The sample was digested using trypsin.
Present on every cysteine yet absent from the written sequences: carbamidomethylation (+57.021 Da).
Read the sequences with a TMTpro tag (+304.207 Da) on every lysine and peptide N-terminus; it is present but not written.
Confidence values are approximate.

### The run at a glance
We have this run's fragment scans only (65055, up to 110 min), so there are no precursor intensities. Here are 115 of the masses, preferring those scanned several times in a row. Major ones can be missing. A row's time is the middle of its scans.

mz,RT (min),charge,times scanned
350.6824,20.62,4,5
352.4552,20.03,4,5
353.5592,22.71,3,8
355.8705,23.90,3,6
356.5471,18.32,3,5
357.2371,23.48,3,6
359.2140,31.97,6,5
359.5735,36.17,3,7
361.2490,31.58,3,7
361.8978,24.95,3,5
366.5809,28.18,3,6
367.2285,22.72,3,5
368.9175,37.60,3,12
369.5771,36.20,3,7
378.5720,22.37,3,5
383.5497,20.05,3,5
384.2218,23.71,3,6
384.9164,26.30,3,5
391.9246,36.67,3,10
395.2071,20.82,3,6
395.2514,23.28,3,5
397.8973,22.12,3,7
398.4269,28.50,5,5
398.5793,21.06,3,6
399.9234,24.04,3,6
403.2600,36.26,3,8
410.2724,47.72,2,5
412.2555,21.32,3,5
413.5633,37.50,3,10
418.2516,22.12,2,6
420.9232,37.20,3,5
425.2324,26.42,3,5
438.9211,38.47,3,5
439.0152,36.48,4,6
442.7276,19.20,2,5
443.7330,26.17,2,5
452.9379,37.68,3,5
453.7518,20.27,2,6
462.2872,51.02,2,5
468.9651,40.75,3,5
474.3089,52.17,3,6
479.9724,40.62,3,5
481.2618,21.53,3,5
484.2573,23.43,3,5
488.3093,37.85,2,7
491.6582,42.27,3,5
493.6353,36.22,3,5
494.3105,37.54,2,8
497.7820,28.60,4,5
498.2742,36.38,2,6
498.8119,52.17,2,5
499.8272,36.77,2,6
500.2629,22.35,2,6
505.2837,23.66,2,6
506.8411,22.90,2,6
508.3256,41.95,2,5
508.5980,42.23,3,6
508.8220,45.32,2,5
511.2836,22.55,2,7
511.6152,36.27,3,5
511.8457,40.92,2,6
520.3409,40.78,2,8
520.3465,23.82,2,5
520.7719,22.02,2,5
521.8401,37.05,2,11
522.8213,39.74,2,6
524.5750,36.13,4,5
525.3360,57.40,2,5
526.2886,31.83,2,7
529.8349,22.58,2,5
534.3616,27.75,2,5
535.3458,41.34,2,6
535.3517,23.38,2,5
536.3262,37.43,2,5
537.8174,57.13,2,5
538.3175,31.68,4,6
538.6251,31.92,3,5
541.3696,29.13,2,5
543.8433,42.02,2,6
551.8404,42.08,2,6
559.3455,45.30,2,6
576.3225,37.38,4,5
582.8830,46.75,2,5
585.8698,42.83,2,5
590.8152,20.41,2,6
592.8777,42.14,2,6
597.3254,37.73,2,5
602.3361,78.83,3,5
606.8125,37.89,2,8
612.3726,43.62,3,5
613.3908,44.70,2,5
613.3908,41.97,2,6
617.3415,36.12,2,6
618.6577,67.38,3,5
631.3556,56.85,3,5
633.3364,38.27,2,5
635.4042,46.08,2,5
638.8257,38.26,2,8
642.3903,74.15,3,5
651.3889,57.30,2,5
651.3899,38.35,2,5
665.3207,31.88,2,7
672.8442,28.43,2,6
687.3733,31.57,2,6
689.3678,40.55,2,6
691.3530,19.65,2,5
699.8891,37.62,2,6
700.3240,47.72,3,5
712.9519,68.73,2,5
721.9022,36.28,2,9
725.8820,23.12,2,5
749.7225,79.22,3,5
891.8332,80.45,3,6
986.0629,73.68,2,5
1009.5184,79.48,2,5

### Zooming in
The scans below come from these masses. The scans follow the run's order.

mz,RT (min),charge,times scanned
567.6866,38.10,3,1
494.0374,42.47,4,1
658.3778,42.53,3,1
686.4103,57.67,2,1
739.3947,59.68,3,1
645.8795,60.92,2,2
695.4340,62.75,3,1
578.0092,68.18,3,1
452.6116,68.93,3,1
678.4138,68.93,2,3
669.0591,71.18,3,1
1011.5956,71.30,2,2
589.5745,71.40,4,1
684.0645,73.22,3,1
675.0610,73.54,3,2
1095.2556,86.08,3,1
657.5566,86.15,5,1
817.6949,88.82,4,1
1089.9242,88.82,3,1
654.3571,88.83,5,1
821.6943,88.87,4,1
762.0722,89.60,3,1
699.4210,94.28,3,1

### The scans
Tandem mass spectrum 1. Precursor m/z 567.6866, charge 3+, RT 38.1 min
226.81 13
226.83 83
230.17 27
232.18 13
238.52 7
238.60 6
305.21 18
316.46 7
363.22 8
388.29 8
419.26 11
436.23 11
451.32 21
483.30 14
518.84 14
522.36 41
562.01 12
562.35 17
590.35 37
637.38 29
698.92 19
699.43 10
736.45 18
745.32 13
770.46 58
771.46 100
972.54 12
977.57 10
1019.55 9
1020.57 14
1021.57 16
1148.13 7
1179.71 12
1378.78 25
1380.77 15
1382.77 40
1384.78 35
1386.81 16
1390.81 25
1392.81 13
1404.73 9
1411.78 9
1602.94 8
Peak labels:
y(1): 451.32
y(2): 522.36
y(3): 637.38
y(4): 736.45
b(1): 419.26
b(3)(2+): 483.30
b(5): 1179.71
b(5)(2+): 590.35
precursor-NH3(3+): 562.01
whole tag: 305.21
precursor-NH3(3+) M+1: 562.35
Peptide matches:
1. NKNVDAK (99%)

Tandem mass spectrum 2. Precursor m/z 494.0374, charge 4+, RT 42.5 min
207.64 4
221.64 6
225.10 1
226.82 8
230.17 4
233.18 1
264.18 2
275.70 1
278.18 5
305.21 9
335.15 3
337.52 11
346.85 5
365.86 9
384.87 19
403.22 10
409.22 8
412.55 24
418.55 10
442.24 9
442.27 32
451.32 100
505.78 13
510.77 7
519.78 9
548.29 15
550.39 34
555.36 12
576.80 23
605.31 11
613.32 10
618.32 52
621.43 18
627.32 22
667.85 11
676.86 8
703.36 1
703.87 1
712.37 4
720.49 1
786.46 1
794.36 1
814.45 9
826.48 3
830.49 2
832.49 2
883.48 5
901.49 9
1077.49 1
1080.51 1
Peak labels:
y(1): 451.32
y(2): 550.39
y(2)(2+): 275.70
y(3): 621.43
y(4): 720.49
b(1): 442.27
b(1)(2+): 221.64
b(2): 555.36
b(2)(2+): 278.18
b(4): 814.45
b(5): 901.49
b(6)(2+): 519.78
b(6)(3+): 346.85
b(7)(2+): 548.29
b(7)(3+): 365.86
b(8)(2+): 576.80
b(8)(3+): 384.87
b(9)(2+): 627.32
b(9)(3+): 418.55
b(10)(2+): 676.86
b(11)(2+): 712.37
b(5)-H2O: 883.48
b(5)-H2O(2+): 442.24
b(6)-H2O(2+): 510.77
b(9)-H2O(2+): 618.32
b(10)-H2O(2+): 667.85
b(11)-H2O(2+): 703.36
a(4): 786.46
SH internal: 225.10
whole tag: 305.21
b(11)-H2O(2+) M+1: 703.87
Peptide matches:
1. HIMQSHGGTVAVK (99%)

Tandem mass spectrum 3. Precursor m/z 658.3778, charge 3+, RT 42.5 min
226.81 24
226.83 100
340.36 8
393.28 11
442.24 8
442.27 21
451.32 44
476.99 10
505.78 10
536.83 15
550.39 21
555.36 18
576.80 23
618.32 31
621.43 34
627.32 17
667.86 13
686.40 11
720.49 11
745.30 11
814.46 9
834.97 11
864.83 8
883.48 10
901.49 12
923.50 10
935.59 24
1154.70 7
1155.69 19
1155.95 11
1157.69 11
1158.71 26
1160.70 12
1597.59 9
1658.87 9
Same neutral mass as scan 2, at another charge and at about the same time. Recurring here: that scan's b(4), b(5), b(8)(2+), b(9)(2+), y(1), y(2), y(3) and y(4).
Peak labels:
y(1): 451.32
y(2): 550.39
y(3): 621.43
y(4): 720.49
y(7): 935.59
y(8)(2+): 536.83
b(1): 442.27
b(2): 555.36
b(3): 686.40
b(4): 814.46
b(5): 901.49
b(8)(2+): 576.80
b(9)(2+): 627.32
b(5)-H2O: 883.48
b(5)-H2O(2+): 442.24
b(9)-H2O(2+): 618.32
b(10)-H2O(2+): 667.86
Peptide matches:
1. HIMQSHGGTVAVK (99%)

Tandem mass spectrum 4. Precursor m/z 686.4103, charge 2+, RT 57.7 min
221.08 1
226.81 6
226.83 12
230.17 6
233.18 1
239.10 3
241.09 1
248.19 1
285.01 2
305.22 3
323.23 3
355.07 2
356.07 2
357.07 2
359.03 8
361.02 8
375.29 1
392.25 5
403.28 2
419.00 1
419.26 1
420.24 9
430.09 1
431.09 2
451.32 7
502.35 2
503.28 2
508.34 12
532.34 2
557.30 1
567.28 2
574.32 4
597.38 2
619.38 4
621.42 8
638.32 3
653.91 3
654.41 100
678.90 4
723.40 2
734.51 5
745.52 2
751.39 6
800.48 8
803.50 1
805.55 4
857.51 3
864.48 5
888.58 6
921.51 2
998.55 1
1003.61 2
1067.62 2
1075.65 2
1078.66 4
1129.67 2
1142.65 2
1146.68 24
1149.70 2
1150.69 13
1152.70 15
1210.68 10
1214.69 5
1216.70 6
Peak labels:
y(1): 451.32
y(2): 508.34
y(3): 621.42
y(4): 734.51
y(5): 805.55
y(5)(2+): 403.28
b(1): 420.24
b(2): 567.28
b(3): 638.32
b(4): 751.39
b(5): 864.48
b(6): 921.51
y(6)-CH4SO: 888.58
b(2)-CH4SO: 503.28
b(3)-CH4SO: 574.32
b(5)-CH4SO: 800.48
b(6)-CH4SO: 857.51
a(1): 392.25
a(4): 723.40
precursor-CH4SO(2+): 654.41
whole tag: 305.22
Peptide matches:
1. DM[Oxidation]ALLGK (99%)

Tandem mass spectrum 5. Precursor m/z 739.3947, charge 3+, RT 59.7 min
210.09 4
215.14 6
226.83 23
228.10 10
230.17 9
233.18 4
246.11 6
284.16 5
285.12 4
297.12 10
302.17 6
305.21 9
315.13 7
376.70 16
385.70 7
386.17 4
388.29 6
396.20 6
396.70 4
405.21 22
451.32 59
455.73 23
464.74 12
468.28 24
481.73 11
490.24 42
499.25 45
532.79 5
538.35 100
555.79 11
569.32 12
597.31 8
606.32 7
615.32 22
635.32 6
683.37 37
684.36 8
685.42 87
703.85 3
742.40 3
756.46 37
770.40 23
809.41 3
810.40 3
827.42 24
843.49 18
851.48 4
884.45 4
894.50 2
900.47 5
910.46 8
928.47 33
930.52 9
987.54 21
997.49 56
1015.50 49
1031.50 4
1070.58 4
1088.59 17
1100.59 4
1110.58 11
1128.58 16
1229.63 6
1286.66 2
Peak labels:
y(1): 451.32
y(2): 538.35
y(3): 685.42
y(4): 756.46
y(5): 843.49
y(6): 930.52
y(7): 987.54
y(8): 1088.59
b(1): 468.28
b(2): 569.32
b(3): 683.37
b(4): 770.40
b(5): 827.42
b(6): 928.47
b(7): 1015.50
b(8): 1128.58
b(9): 1229.63
b(10): 1286.66
y(8)-H2O: 1070.58
b(5)-H2O: 809.41
b(5)-NH3: 810.40
b(6)-H2O: 910.46
b(7)-H2O: 997.49
b(8)-H2O: 1110.58
a(4): 742.40
a(6): 900.47
a(8): 1100.59
IT internal: 215.14
SGT-H2O internal: 228.10
SGT internal: 246.11
TSI-H2O internal: 284.16
TSI internal: 302.17
whole tag: 305.21
Peptide matches:
1. YTNSGTSITGSSAFSK (99%)

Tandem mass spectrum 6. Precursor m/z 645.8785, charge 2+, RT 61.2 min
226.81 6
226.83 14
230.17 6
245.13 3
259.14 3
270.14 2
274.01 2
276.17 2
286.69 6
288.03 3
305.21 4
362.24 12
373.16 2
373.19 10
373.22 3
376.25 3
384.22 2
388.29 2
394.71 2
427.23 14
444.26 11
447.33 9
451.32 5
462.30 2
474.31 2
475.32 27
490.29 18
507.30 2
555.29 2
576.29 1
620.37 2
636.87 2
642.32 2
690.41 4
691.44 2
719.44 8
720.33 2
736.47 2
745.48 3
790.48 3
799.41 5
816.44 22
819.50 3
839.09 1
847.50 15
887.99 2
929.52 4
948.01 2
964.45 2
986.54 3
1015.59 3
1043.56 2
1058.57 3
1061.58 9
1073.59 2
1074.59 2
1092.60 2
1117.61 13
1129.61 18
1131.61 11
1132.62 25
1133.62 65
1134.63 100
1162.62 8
Peak labels:
y(2): 276.17
y(4): 444.26
y(7): 816.44
y(8): 929.52
b(1): 362.24
b(2): 475.32
b(4): 719.44
b(5): 847.50
b(7): 1015.59
y(2)-NH3: 259.14
y(4)-NH3: 427.23
y(5)-NH3: 555.29
y(7)-NH3: 799.41
a(2): 447.33
a(5): 819.50
precursor-H2O(2+): 636.87
PAT internal: 270.14
PFQ internal: 373.19
PFQPAT internal: 642.32
whole tag: 305.21
Peptide matches:
1. GLPFQPATR (99%)

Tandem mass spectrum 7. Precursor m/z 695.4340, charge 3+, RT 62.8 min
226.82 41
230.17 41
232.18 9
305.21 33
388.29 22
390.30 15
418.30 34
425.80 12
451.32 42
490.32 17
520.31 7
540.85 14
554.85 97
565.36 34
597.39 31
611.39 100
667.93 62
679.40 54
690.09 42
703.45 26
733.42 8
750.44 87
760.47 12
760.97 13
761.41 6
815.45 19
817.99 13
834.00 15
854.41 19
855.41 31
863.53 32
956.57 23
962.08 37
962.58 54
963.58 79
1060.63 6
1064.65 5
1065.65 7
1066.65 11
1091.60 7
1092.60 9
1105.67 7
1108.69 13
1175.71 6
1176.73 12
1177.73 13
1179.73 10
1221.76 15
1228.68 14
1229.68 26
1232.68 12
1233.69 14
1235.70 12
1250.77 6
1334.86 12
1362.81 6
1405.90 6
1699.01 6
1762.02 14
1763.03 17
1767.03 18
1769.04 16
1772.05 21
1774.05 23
Peak labels:
y(1): 451.32
y(2): 565.36
y(3): 679.40
y(4): 750.44
y(5): 863.53
y(9)(2+): 834.00
b(1): 418.30
b(2)(2+): 425.80
b(3)(2+): 490.32
b(4): 1108.69
b(4)(2+): 554.85
b(5): 1221.76
b(5)(2+): 611.39
b(6): 1334.86
b(6)(2+): 667.93
b(7): 1405.90
b(7)(2+): 703.45
b(8)(2+): 760.47
y(4)-NH3: 733.42
a(1): 390.30
whole tag: 305.21
b(8)(2+) M+1: 760.97
Peptide matches:
1. IKEELIANNK (99%)

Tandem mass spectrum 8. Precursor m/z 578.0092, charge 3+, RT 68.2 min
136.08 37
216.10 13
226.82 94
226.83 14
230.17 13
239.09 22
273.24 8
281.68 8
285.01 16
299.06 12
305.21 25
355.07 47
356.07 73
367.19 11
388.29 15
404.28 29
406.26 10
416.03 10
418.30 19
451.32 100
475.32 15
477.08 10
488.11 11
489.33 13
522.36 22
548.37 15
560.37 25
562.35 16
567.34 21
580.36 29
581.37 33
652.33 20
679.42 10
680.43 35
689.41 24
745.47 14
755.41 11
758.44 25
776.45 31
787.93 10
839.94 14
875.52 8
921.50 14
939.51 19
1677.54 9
Peak labels:
y(1): 451.32
y(3): 680.43
b(1): 418.30
b(2): 489.33
b(3): 560.37
b(4): 689.41
b(5): 776.45
b(6): 939.51
y(2)-NH3: 562.35
y(2)-NH3(2+): 281.68
b(5)-H2O: 758.44
b(6)-H2O: 921.50
imm. Y: 136.08
whole tag: 305.21
Peptide matches:
1. LAAESYLTQK (99%)

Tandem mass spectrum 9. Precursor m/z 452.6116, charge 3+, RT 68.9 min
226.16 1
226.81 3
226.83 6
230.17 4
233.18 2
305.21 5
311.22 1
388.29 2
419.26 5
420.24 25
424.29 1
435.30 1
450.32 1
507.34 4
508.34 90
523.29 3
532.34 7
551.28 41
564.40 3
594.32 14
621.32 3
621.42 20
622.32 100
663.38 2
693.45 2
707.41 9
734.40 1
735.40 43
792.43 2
Compared with scan 4, this peptide measures about 15.99 Da lighter. Shared peaks include scan 4's b(1), y(2) and y(3). Shifted by that mass: that scan's b(2) to 551.28, b(3) to 622.32, b(4) to 735.40.
Peak labels:
y(1)(2+): 226.16
y(2): 508.34
y(3): 621.42
y(3)(2+): 311.22
b(1): 420.24
b(2): 551.28
b(3): 622.32
b(4): 735.40
a(2): 523.29
a(3): 594.32
a(4): 707.41
whole tag: 305.21
Peptide matches:
1. DMALLGK (99%)

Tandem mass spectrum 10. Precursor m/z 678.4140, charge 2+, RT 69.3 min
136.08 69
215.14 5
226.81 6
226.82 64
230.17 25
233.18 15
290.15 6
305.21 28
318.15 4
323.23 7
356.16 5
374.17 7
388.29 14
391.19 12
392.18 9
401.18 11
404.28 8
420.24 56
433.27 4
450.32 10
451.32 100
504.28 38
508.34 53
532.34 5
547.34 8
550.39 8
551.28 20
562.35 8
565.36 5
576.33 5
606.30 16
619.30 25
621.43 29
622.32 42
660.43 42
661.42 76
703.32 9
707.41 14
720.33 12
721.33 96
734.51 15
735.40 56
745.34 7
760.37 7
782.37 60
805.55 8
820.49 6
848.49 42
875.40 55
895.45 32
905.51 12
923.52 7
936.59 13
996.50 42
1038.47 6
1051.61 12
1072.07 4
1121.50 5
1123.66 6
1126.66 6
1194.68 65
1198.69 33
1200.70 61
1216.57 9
Same neutral mass as scan 9, in a different charge state and at about the same time. Recurring here: that scan's b(1), b(2), b(3), b(4), y(2) and y(3).
Peak labels:
y(1): 451.32
y(2): 508.34
y(3): 621.43
y(4): 734.51
y(5): 805.55
y(6): 936.59
b(1): 420.24
b(2): 551.28
b(3): 622.32
b(4): 735.40
b(5): 848.49
b(6): 905.51
a(4): 707.41
a(5): 820.49
whole tag: 305.21
Peptide matches:
1. DMALLGK (99%)
Probably mixed in: DGEDPGYTLYDLSER [z=3] - y(3) 391.19, y(4) 504.28, b(3) 606.30, y(5) 619.30, b(4) 721.33, y(6) 782.37, b(6) 875.40, y(7) 895.45, y(8) 996.50, b(7) 1038.47

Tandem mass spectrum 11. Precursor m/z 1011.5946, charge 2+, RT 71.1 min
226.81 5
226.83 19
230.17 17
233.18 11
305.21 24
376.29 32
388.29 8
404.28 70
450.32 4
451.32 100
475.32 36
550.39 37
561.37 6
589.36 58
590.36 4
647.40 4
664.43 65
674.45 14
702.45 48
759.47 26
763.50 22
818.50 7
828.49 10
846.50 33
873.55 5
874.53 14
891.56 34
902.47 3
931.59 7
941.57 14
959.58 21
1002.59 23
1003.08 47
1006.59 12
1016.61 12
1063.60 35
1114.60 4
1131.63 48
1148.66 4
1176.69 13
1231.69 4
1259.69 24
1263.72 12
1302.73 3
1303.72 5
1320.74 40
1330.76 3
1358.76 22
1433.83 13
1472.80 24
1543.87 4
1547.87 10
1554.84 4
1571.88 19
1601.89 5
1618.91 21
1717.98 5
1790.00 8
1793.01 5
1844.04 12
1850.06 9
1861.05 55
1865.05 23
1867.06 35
Peak labels:
y(1): 451.32
y(2): 550.39
y(3): 664.43
y(4): 763.50
y(5): 891.56
y(6): 1006.59
y(7): 1063.60
y(8): 1176.69
y(9): 1263.72
y(10): 1320.74
y(11): 1433.83
y(12): 1547.87
y(13): 1618.91
b(1): 404.28
b(2): 475.32
b(3): 589.36
b(4): 702.45
b(5): 759.47
b(6): 846.50
b(7): 959.58
b(8): 1016.61
b(9): 1131.63
b(10): 1259.69
b(11): 1358.76
b(12): 1472.80
b(13): 1571.88
y(3)-NH3: 647.40
y(5)-NH3: 874.53
y(10)-H2O: 1302.73
y(10)-NH3: 1303.72
y(13)-NH3: 1601.89
b(6)-H2O: 828.49
b(7)-H2O: 941.57
b(9)-NH3: 1114.60
b(13)-NH3: 1554.84
a(1): 376.29
a(3): 561.37
a(4): 674.45
a(6): 818.50
a(7): 931.59
a(10): 1231.69
a(11): 1330.76
a(13): 1543.87
precursor-H2O(2+): 1002.59
precursor-NH3(2+): 1003.08
whole tag: 305.21
Peptide matches:
1. VANLGSLGDQVNVK (99%)

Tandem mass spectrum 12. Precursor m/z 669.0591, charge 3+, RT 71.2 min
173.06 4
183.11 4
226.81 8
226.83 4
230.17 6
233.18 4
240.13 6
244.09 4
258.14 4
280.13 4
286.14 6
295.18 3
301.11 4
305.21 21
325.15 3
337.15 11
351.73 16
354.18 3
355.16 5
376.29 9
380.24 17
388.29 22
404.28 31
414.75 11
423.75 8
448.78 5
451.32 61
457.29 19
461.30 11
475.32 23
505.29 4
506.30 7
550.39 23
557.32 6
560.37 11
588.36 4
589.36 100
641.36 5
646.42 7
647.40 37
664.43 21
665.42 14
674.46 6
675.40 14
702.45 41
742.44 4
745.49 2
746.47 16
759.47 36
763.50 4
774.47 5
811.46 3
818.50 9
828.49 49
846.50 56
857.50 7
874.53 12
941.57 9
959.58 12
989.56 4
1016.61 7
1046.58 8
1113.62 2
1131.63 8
Peak labels: no assignments
Peptide matches: unidentified

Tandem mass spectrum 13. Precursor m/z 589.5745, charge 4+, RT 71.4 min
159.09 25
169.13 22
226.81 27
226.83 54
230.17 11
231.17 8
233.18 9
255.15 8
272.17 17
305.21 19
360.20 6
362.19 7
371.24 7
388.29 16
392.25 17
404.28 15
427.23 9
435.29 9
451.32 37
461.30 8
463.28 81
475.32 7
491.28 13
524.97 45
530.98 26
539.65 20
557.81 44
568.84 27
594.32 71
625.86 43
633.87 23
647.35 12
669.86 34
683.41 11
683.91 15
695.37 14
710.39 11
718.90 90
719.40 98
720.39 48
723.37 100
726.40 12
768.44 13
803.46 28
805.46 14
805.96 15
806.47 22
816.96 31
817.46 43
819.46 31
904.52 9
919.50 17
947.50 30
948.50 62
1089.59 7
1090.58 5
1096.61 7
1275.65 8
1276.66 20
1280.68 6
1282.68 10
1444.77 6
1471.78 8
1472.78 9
Peak labels:
y(2): 272.17
y(3): 371.24
y(5): 647.35
y(7)(2+): 568.84
y(8)(2+): 625.86
y(9)(2+): 718.90
y(10)(2+): 768.44
y(11)(2+): 816.96
b(1): 392.25
b(2): 463.28
b(3): 594.32
b(4): 723.37
y(2)-NH3: 255.15
y(9)-NH3(2+): 710.39
a(2): 435.29
a(4): 695.37
imm. W: 159.09
whole tag: 305.21
y(9)(2+) M+1: 719.40
y(11)(2+) M+1: 817.46
Peptide matches:
1. SAMEPVWNGKEFVPR (99%)

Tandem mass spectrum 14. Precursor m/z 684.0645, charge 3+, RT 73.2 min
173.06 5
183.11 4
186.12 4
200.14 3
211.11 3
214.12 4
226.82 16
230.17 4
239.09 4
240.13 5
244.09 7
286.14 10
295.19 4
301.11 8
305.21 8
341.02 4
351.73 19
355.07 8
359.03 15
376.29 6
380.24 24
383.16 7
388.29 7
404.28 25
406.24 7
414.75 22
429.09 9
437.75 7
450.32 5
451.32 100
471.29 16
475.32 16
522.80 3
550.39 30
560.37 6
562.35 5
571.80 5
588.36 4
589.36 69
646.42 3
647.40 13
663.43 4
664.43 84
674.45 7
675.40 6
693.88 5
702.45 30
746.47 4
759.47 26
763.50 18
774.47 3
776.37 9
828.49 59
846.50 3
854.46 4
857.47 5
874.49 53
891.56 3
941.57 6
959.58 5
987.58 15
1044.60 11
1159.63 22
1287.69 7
Compared with scan 11, this peptide measures about 28.00 Da heavier. The peaks in common include scan 11's b(3), b(4), b(5), y(1), y(2), y(3), y(4) and y(5). Shifted by that mass: that scan's b(6) to 874.49, b(7) to 987.58, b(8) to 1044.60, b(9) to 1159.63, b(10) to 1287.69.
Peak labels:
y(1): 451.32
y(2): 550.39
y(3): 664.43
y(4): 763.50
y(5): 891.56
b(1): 404.28
b(2): 475.32
b(3): 589.36
b(4): 702.45
b(5): 759.47
b(6): 874.49
b(7): 987.58
b(8): 1044.60
b(9): 1159.63
b(10): 1287.69
y(3)-H2O: 646.42
y(3)-NH3: 647.40
y(4)-NH3: 746.47
b(6)-NH3: 857.47
a(1): 376.29
a(4): 674.45
a(6): 846.50
a(7): 959.58
GS[Formyl] internal: 173.06
VN-CO internal: 186.12
VN internal: 214.12
DQ internal: 244.09
LGS[Formyl] internal: 286.14
GDQ internal: 301.11
whole tag: 305.21
Peptide matches:
1. VANLGS[Formyl]LGDQVNVK (85%)

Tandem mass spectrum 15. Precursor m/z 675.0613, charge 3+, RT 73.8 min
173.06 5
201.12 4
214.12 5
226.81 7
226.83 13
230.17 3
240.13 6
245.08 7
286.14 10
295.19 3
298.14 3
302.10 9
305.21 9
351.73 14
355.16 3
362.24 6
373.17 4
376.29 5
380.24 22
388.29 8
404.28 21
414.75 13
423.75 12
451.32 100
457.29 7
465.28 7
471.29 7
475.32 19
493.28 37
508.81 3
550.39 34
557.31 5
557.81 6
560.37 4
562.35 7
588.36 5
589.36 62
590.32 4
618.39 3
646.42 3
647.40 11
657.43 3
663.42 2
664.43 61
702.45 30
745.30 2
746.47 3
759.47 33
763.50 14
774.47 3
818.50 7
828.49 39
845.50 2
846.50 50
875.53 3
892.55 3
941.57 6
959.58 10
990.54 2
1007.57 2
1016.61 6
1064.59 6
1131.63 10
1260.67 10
Against scan 11, the neutral mass is about 0.99 Da heavier. The peaks in common include that scan's b(6), b(7), b(8), b(9), y(1), y(2), y(3) and y(4). Shifted by that mass: scan 11's b(10) to 1260.67, y(5) to 892.55, y(6) to 1007.57, y(7) to 1064.59.
Peak labels:
y(1): 451.32
y(2): 550.39
y(3): 664.43
y(4): 763.50
y(5): 892.55
y(6): 1007.57
y(7): 1064.59
b(1): 404.28
b(2): 475.32
b(3): 589.36
b(4): 702.45
b(5): 759.47
b(6): 846.50
b(7): 959.58
b(8): 1016.61
b(9): 1131.63
b(10): 1260.67
y(3)-H2O: 646.42
y(3)-NH3: 647.40
y(4)-NH3: 746.47
y(6)-NH3: 990.54
b(6)-H2O: 828.49
b(7)-H2O: 941.57
a(1): 376.29
a(6): 818.50
GD internal: 173.06
SL internal: 201.12
VN internal: 214.12
DQ[Deamidated] internal: 245.08
LGD internal: 286.14
GDQ[Deamidated] internal: 302.10
SLGD internal: 373.17
whole tag: 305.21
Peptide matches:
1. VANLGSLGDQ[Deamidated]VNVK (99%)

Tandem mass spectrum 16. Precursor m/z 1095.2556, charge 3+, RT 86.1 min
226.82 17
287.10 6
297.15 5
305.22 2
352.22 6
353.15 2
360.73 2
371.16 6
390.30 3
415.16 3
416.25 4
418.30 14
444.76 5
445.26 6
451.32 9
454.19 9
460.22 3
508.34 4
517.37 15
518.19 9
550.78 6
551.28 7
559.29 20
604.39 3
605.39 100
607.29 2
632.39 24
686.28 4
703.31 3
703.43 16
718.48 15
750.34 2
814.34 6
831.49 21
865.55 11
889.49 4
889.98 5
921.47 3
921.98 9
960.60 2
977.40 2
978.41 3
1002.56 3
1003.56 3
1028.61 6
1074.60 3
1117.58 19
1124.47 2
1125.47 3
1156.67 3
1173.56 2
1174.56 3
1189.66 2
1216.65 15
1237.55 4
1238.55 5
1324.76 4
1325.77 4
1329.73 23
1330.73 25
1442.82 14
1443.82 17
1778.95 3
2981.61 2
Peak labels:
y(1): 451.32
y(2): 508.34
y(3): 605.39
y(4): 718.48
y(5): 865.55
y(6): 1028.61
y(7): 1156.67
y(9): 1324.76
y(14)(2+): 921.47
b(1): 418.30
b(2): 517.37
b(3): 632.39
b(4): 703.43
b(5): 831.49
b(7): 1002.56
b(8): 1117.58
b(9): 1216.65
b(10): 1329.73
b(11): 1442.82
a(1): 390.30
a(3): 604.39
GND internal: 287.10
PAQ internal: 297.15
PGTD internal: 371.16
QGND internal: 415.16
PAQY internal: 460.22
PGTDM[Oxidation] internal: 518.19
PAQYF internal: 607.29
whole tag: 305.22
y(9) M+1: 1325.77
b(10) M+1: 1330.73
b(11) M+1: 1443.82
Peptide matches:
1. IVDAQGNDVLIPGTDM[Oxidation]PAQYFLPGK (99%)

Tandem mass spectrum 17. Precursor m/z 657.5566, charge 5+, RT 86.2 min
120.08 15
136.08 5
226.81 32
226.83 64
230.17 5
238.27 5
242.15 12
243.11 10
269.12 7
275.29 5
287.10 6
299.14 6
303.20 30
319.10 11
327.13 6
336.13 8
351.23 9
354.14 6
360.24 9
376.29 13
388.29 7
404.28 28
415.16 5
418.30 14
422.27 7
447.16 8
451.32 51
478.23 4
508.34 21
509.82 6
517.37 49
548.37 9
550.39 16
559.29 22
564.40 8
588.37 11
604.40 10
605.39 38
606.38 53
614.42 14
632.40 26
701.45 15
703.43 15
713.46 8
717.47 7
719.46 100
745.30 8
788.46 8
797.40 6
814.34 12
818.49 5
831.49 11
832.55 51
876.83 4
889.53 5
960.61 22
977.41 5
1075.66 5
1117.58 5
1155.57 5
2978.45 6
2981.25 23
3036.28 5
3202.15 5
Same neutral mass as scan 16, in a different charge state and at about the same time. The peaks in common include scan 16's b(2), b(3), b(4), b(5), b(8), y(1), y(2) and y(3).
Peak labels:
y(1): 451.32
y(2): 508.34
y(3): 605.39
y(3)(2+): 303.20
b(1): 418.30
b(2): 517.37
b(3): 632.40
b(4): 703.43
b(5): 831.49
b(8): 1117.58
y(3)-NH3: 588.37
y(4)-NH3: 701.45
y(4)-NH3(2+): 351.23
a(3): 604.40
GND internal: 287.10
QGND internal: 415.16
imm. F: 120.08
imm. Y: 136.08
Peptide matches:
1. IVDAQGNDVLIPGTDM[Oxidation]PAQYFLPGK (90%)

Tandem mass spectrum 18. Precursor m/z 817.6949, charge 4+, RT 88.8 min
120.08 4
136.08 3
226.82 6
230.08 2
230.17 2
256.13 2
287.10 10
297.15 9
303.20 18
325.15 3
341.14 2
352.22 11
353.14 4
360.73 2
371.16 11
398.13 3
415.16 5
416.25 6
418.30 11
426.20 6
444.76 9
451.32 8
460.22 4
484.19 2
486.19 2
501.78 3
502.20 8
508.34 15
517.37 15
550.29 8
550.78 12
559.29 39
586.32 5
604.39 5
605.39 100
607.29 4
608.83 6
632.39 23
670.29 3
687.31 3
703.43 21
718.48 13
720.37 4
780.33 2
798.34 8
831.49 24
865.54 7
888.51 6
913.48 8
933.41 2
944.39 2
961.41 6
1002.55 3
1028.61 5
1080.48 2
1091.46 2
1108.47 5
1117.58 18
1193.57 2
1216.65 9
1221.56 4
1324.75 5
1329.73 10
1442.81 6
Against scan 16, this peptide measures about 15.99 Da lighter. Shared peaks include scan 16's b(11), y(1), y(2), y(3), y(4), y(5), y(6) and y(9). Shifted by that mass, divided by the ion's charge: scan 16's y(14)(2+) to 913.48.
Peak labels:
y(1): 451.32
y(2): 508.34
y(3): 605.39
y(3)(2+): 303.20
y(4): 718.48
y(5): 865.54
y(6): 1028.61
y(9): 1324.75
y(14)(2+): 913.48
b(1): 418.30
b(2): 517.37
b(3): 632.39
b(4): 703.43
b(5): 831.49
b(6): 888.51
b(7): 1002.55
b(8): 1117.58
b(9): 1216.65
b(10): 1329.73
b(11): 1442.81
ND internal: 230.08
PGT internal: 256.13
GND internal: 287.10
PAQ internal: 297.15
PGTD internal: 371.16
QGND internal: 415.16
PAQY internal: 460.22
PGTDM internal: 502.20
PAQYF internal: 607.29
PAQYFL internal: 720.37
imm. F: 120.08
imm. Y: 136.08
Peptide matches:
1. IVDAQGNDVLIPGTDMPAQYFLPGK (99%)

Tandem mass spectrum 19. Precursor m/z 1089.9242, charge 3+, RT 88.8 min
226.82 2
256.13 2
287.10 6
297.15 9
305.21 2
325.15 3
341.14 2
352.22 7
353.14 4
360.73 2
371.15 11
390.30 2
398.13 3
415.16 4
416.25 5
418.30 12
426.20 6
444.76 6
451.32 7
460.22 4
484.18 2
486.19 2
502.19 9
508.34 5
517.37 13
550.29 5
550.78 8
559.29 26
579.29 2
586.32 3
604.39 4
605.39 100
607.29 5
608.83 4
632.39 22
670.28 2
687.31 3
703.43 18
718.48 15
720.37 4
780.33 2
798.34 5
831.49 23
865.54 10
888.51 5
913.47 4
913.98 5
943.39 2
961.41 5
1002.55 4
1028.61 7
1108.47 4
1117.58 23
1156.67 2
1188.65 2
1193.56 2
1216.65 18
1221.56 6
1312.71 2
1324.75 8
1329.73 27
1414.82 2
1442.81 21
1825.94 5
Same neutral mass as scan 18, at another charge and at about the same time. Recurring here: scan 18's y(1), y(2), y(3), y(4), y(5), y(6), y(9) and y(14)(2+).
Peak labels:
y(1): 451.32
y(2): 508.34
y(3): 605.39
y(4): 718.48
y(5): 865.54
y(6): 1028.61
y(7): 1156.67
y(9): 1324.75
y(14): 1825.94
y(14)(2+): 913.47
b(1): 418.30
b(2): 517.37
b(3): 632.39
b(4): 703.43
b(5): 831.49
b(6): 888.51
b(7): 1002.55
b(8): 1117.58
b(9): 1216.65
b(10): 1329.73
b(11): 1442.81
b(10)-NH3: 1312.71
a(1): 390.30
a(9): 1188.65
a(11): 1414.82
PGT internal: 256.13
GND internal: 287.10
PAQ internal: 297.15
PGTD internal: 371.15
QGND internal: 415.16
PAQY internal: 460.22
PGTDM internal: 502.19
PAQYF internal: 607.29
PAQYFL internal: 720.37
whole tag: 305.21
y(14)(2+) M+1: 913.98
Peptide matches:
1. IVDAQGNDVLIPGTDMPAQYFLPGK (99%)

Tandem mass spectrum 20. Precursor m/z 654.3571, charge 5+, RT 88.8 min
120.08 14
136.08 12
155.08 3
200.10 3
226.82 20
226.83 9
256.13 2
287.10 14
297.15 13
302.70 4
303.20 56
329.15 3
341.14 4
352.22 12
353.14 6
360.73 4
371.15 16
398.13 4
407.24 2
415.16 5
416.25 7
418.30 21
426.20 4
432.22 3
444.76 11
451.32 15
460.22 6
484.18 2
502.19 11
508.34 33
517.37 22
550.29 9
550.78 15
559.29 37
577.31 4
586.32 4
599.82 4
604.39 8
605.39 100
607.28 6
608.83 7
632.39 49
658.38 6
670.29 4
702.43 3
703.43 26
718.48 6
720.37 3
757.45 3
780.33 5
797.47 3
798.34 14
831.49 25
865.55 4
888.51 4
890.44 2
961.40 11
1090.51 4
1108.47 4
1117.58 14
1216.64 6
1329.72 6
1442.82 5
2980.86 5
Same neutral mass as scan 18, in a different charge state and at about the same time. Shared peaks include that scan's b(10), b(11), y(1), y(2), y(3), y(3)(2+), y(4) and y(5).
Peak labels:
y(1): 451.32
y(2): 508.34
y(3): 605.39
y(3)(2+): 303.20
y(4): 718.48
y(5): 865.55
b(1): 418.30
b(2): 517.37
b(3): 632.39
b(4): 703.43
b(5): 831.49
b(6): 888.51
b(8): 1117.58
b(10): 1329.72
b(11): 1442.82
PG internal: 155.08
AQ internal: 200.10
PGT internal: 256.13
GND internal: 287.10
PAQ internal: 297.15
NDV internal: 329.15
PGTD internal: 371.15
QGND internal: 415.16
PAQY internal: 460.22
PGTDM internal: 502.19
PAQYF internal: 607.28
PAQYFL internal: 720.37
imm. F: 120.08
imm. Y: 136.08
Peptide matches:
1. IVDAQGNDVLIPGTDMPAQYFLPGK (99%)

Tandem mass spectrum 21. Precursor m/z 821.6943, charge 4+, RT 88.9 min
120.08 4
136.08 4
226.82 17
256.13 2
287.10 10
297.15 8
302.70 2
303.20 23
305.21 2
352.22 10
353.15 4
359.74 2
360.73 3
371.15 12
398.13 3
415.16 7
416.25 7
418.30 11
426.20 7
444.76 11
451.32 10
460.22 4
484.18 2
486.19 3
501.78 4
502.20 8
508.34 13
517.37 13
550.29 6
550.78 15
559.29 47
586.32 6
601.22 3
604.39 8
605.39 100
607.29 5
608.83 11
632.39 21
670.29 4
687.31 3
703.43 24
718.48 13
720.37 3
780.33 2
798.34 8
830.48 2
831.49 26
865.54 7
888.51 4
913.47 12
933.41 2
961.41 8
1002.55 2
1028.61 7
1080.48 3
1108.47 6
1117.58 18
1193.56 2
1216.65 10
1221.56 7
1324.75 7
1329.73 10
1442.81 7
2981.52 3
The same neutral mass as scan 17, in a different charge state, but 3 min later. Recurring here: scan 17's b(3), b(4), b(5), b(8), y(1), y(2), y(3) and y(3)(2+).
Peak labels:
y(1): 451.32
y(2): 508.34
y(3): 605.39
y(3)(2+): 303.20
y(4): 718.48
y(4)(2+): 359.74
y(5): 865.54
y(6): 1028.61
y(9): 1324.75
b(1): 418.30
b(2): 517.37
b(3): 632.39
b(4): 703.43
b(5): 831.49
b(6): 888.51
b(7): 1002.55
b(8): 1117.58
b(9): 1216.65
b(10): 1329.73
b(11): 1442.81
PGT internal: 256.13
GND internal: 287.10
PAQ internal: 297.15
PGTD internal: 371.15
QGND internal: 415.16
PAQY internal: 460.22
PAQYF internal: 607.29
PAQYFL internal: 720.37
imm. F: 120.08
imm. Y: 136.08
whole tag: 305.21
Peptide matches:
1. IVDAQGNDVLIPGTDM[Oxidation]PAQYFLPGK (99%)

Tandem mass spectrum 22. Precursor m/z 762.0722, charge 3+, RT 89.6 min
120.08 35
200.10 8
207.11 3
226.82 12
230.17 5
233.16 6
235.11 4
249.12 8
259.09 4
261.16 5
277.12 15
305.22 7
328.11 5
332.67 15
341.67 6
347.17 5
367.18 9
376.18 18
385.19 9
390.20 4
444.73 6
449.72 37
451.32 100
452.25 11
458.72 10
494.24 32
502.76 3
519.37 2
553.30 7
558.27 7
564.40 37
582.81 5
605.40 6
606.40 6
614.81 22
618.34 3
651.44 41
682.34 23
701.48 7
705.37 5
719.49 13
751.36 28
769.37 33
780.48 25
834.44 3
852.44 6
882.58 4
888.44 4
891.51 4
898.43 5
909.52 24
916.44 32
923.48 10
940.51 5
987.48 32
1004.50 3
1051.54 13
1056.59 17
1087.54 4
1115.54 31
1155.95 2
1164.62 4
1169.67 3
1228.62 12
Peak labels:
y(1): 451.32
y(2): 564.40
y(3): 651.44
y(4): 780.48
y(5): 909.52
y(6): 1056.59
y(7): 1169.67
b(1): 452.25
b(2): 553.30
b(3): 682.34
b(4): 769.37
b(5): 916.44
b(6): 987.48
b(7): 1115.54
b(8): 1228.62
y(5)-H2O: 891.51
b(3)-CH4SO: 618.34
b(4)-CH4SO: 705.37
b(4)-H2O: 751.36
b(5)-CH4SO: 852.44
b(5)-H2O: 898.43
b(6)-CH4SO: 923.48
b(7)-CH4SO: 1051.54
b(8)-CH4SO: 1164.62
a(5): 888.44
a(7): 1087.54
AQ internal: 200.10
SF-CO internal: 207.11
LF-CO internal: 233.16
SF internal: 235.11
FE-CO internal: 249.12
EE internal: 259.09
LF internal: 261.16
FE internal: 277.12
FAQ internal: 347.17
LFE internal: 390.20
imm. F: 120.08
whole tag: 305.22
Peptide matches:
1. M[Oxidation]TESFAQLFEESLK (99%)

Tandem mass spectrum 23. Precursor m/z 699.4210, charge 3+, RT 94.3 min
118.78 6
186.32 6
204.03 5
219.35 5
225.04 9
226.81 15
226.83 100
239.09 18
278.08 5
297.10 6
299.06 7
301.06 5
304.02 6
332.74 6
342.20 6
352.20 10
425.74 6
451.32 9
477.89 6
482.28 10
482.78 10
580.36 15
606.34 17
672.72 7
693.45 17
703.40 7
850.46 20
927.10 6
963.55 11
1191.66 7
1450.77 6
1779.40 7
Peak labels:
y(1): 451.32
y(2): 580.36
y(3): 693.45
b(3): 606.34
b(4): 703.40
b(5): 850.46
b(6): 963.55
b(8): 1191.66
LLD internal: 342.20
Peptide matches:
1. VSDPFLLDVILEK (99%)

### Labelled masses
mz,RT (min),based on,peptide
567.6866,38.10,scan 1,NKNVDAK
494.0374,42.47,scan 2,HIMQSHGGTVAVK
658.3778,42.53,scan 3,HIMQSHGGTVAVK
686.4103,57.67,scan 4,DM[Oxidation]ALLGK
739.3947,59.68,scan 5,YTNSGTSITGSSAFSK
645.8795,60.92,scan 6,GLPFQPATR
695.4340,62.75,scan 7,IKEELIANNK
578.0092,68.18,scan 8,LAAESYLTQK
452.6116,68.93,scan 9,DMALLGK
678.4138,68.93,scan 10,DMALLGK
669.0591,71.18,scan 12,not assigned
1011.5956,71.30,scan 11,VANLGSLGDQVNVK
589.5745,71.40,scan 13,SAMEPVWNGKEFVPR
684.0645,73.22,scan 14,VANLGS[Formyl]LGDQVNVK
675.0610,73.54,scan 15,VANLGSLGDQ[Deamidated]VNVK
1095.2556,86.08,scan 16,IVDAQGNDVLIPGTDM[Oxidation]PAQYFLPGK
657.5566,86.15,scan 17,IVDAQGNDVLIPGTDM[Oxidation]PAQYFLPGK
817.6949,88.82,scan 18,IVDAQGNDVLIPGTDMPAQYFLPGK
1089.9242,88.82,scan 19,IVDAQGNDVLIPGTDMPAQYFLPGK
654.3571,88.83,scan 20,IVDAQGNDVLIPGTDMPAQYFLPGK
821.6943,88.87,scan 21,IVDAQGNDVLIPGTDM[Oxidation]PAQYFLPGK
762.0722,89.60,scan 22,M[Oxidation]TESFAQLFEESLK
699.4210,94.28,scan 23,VSDPFLLDVILEK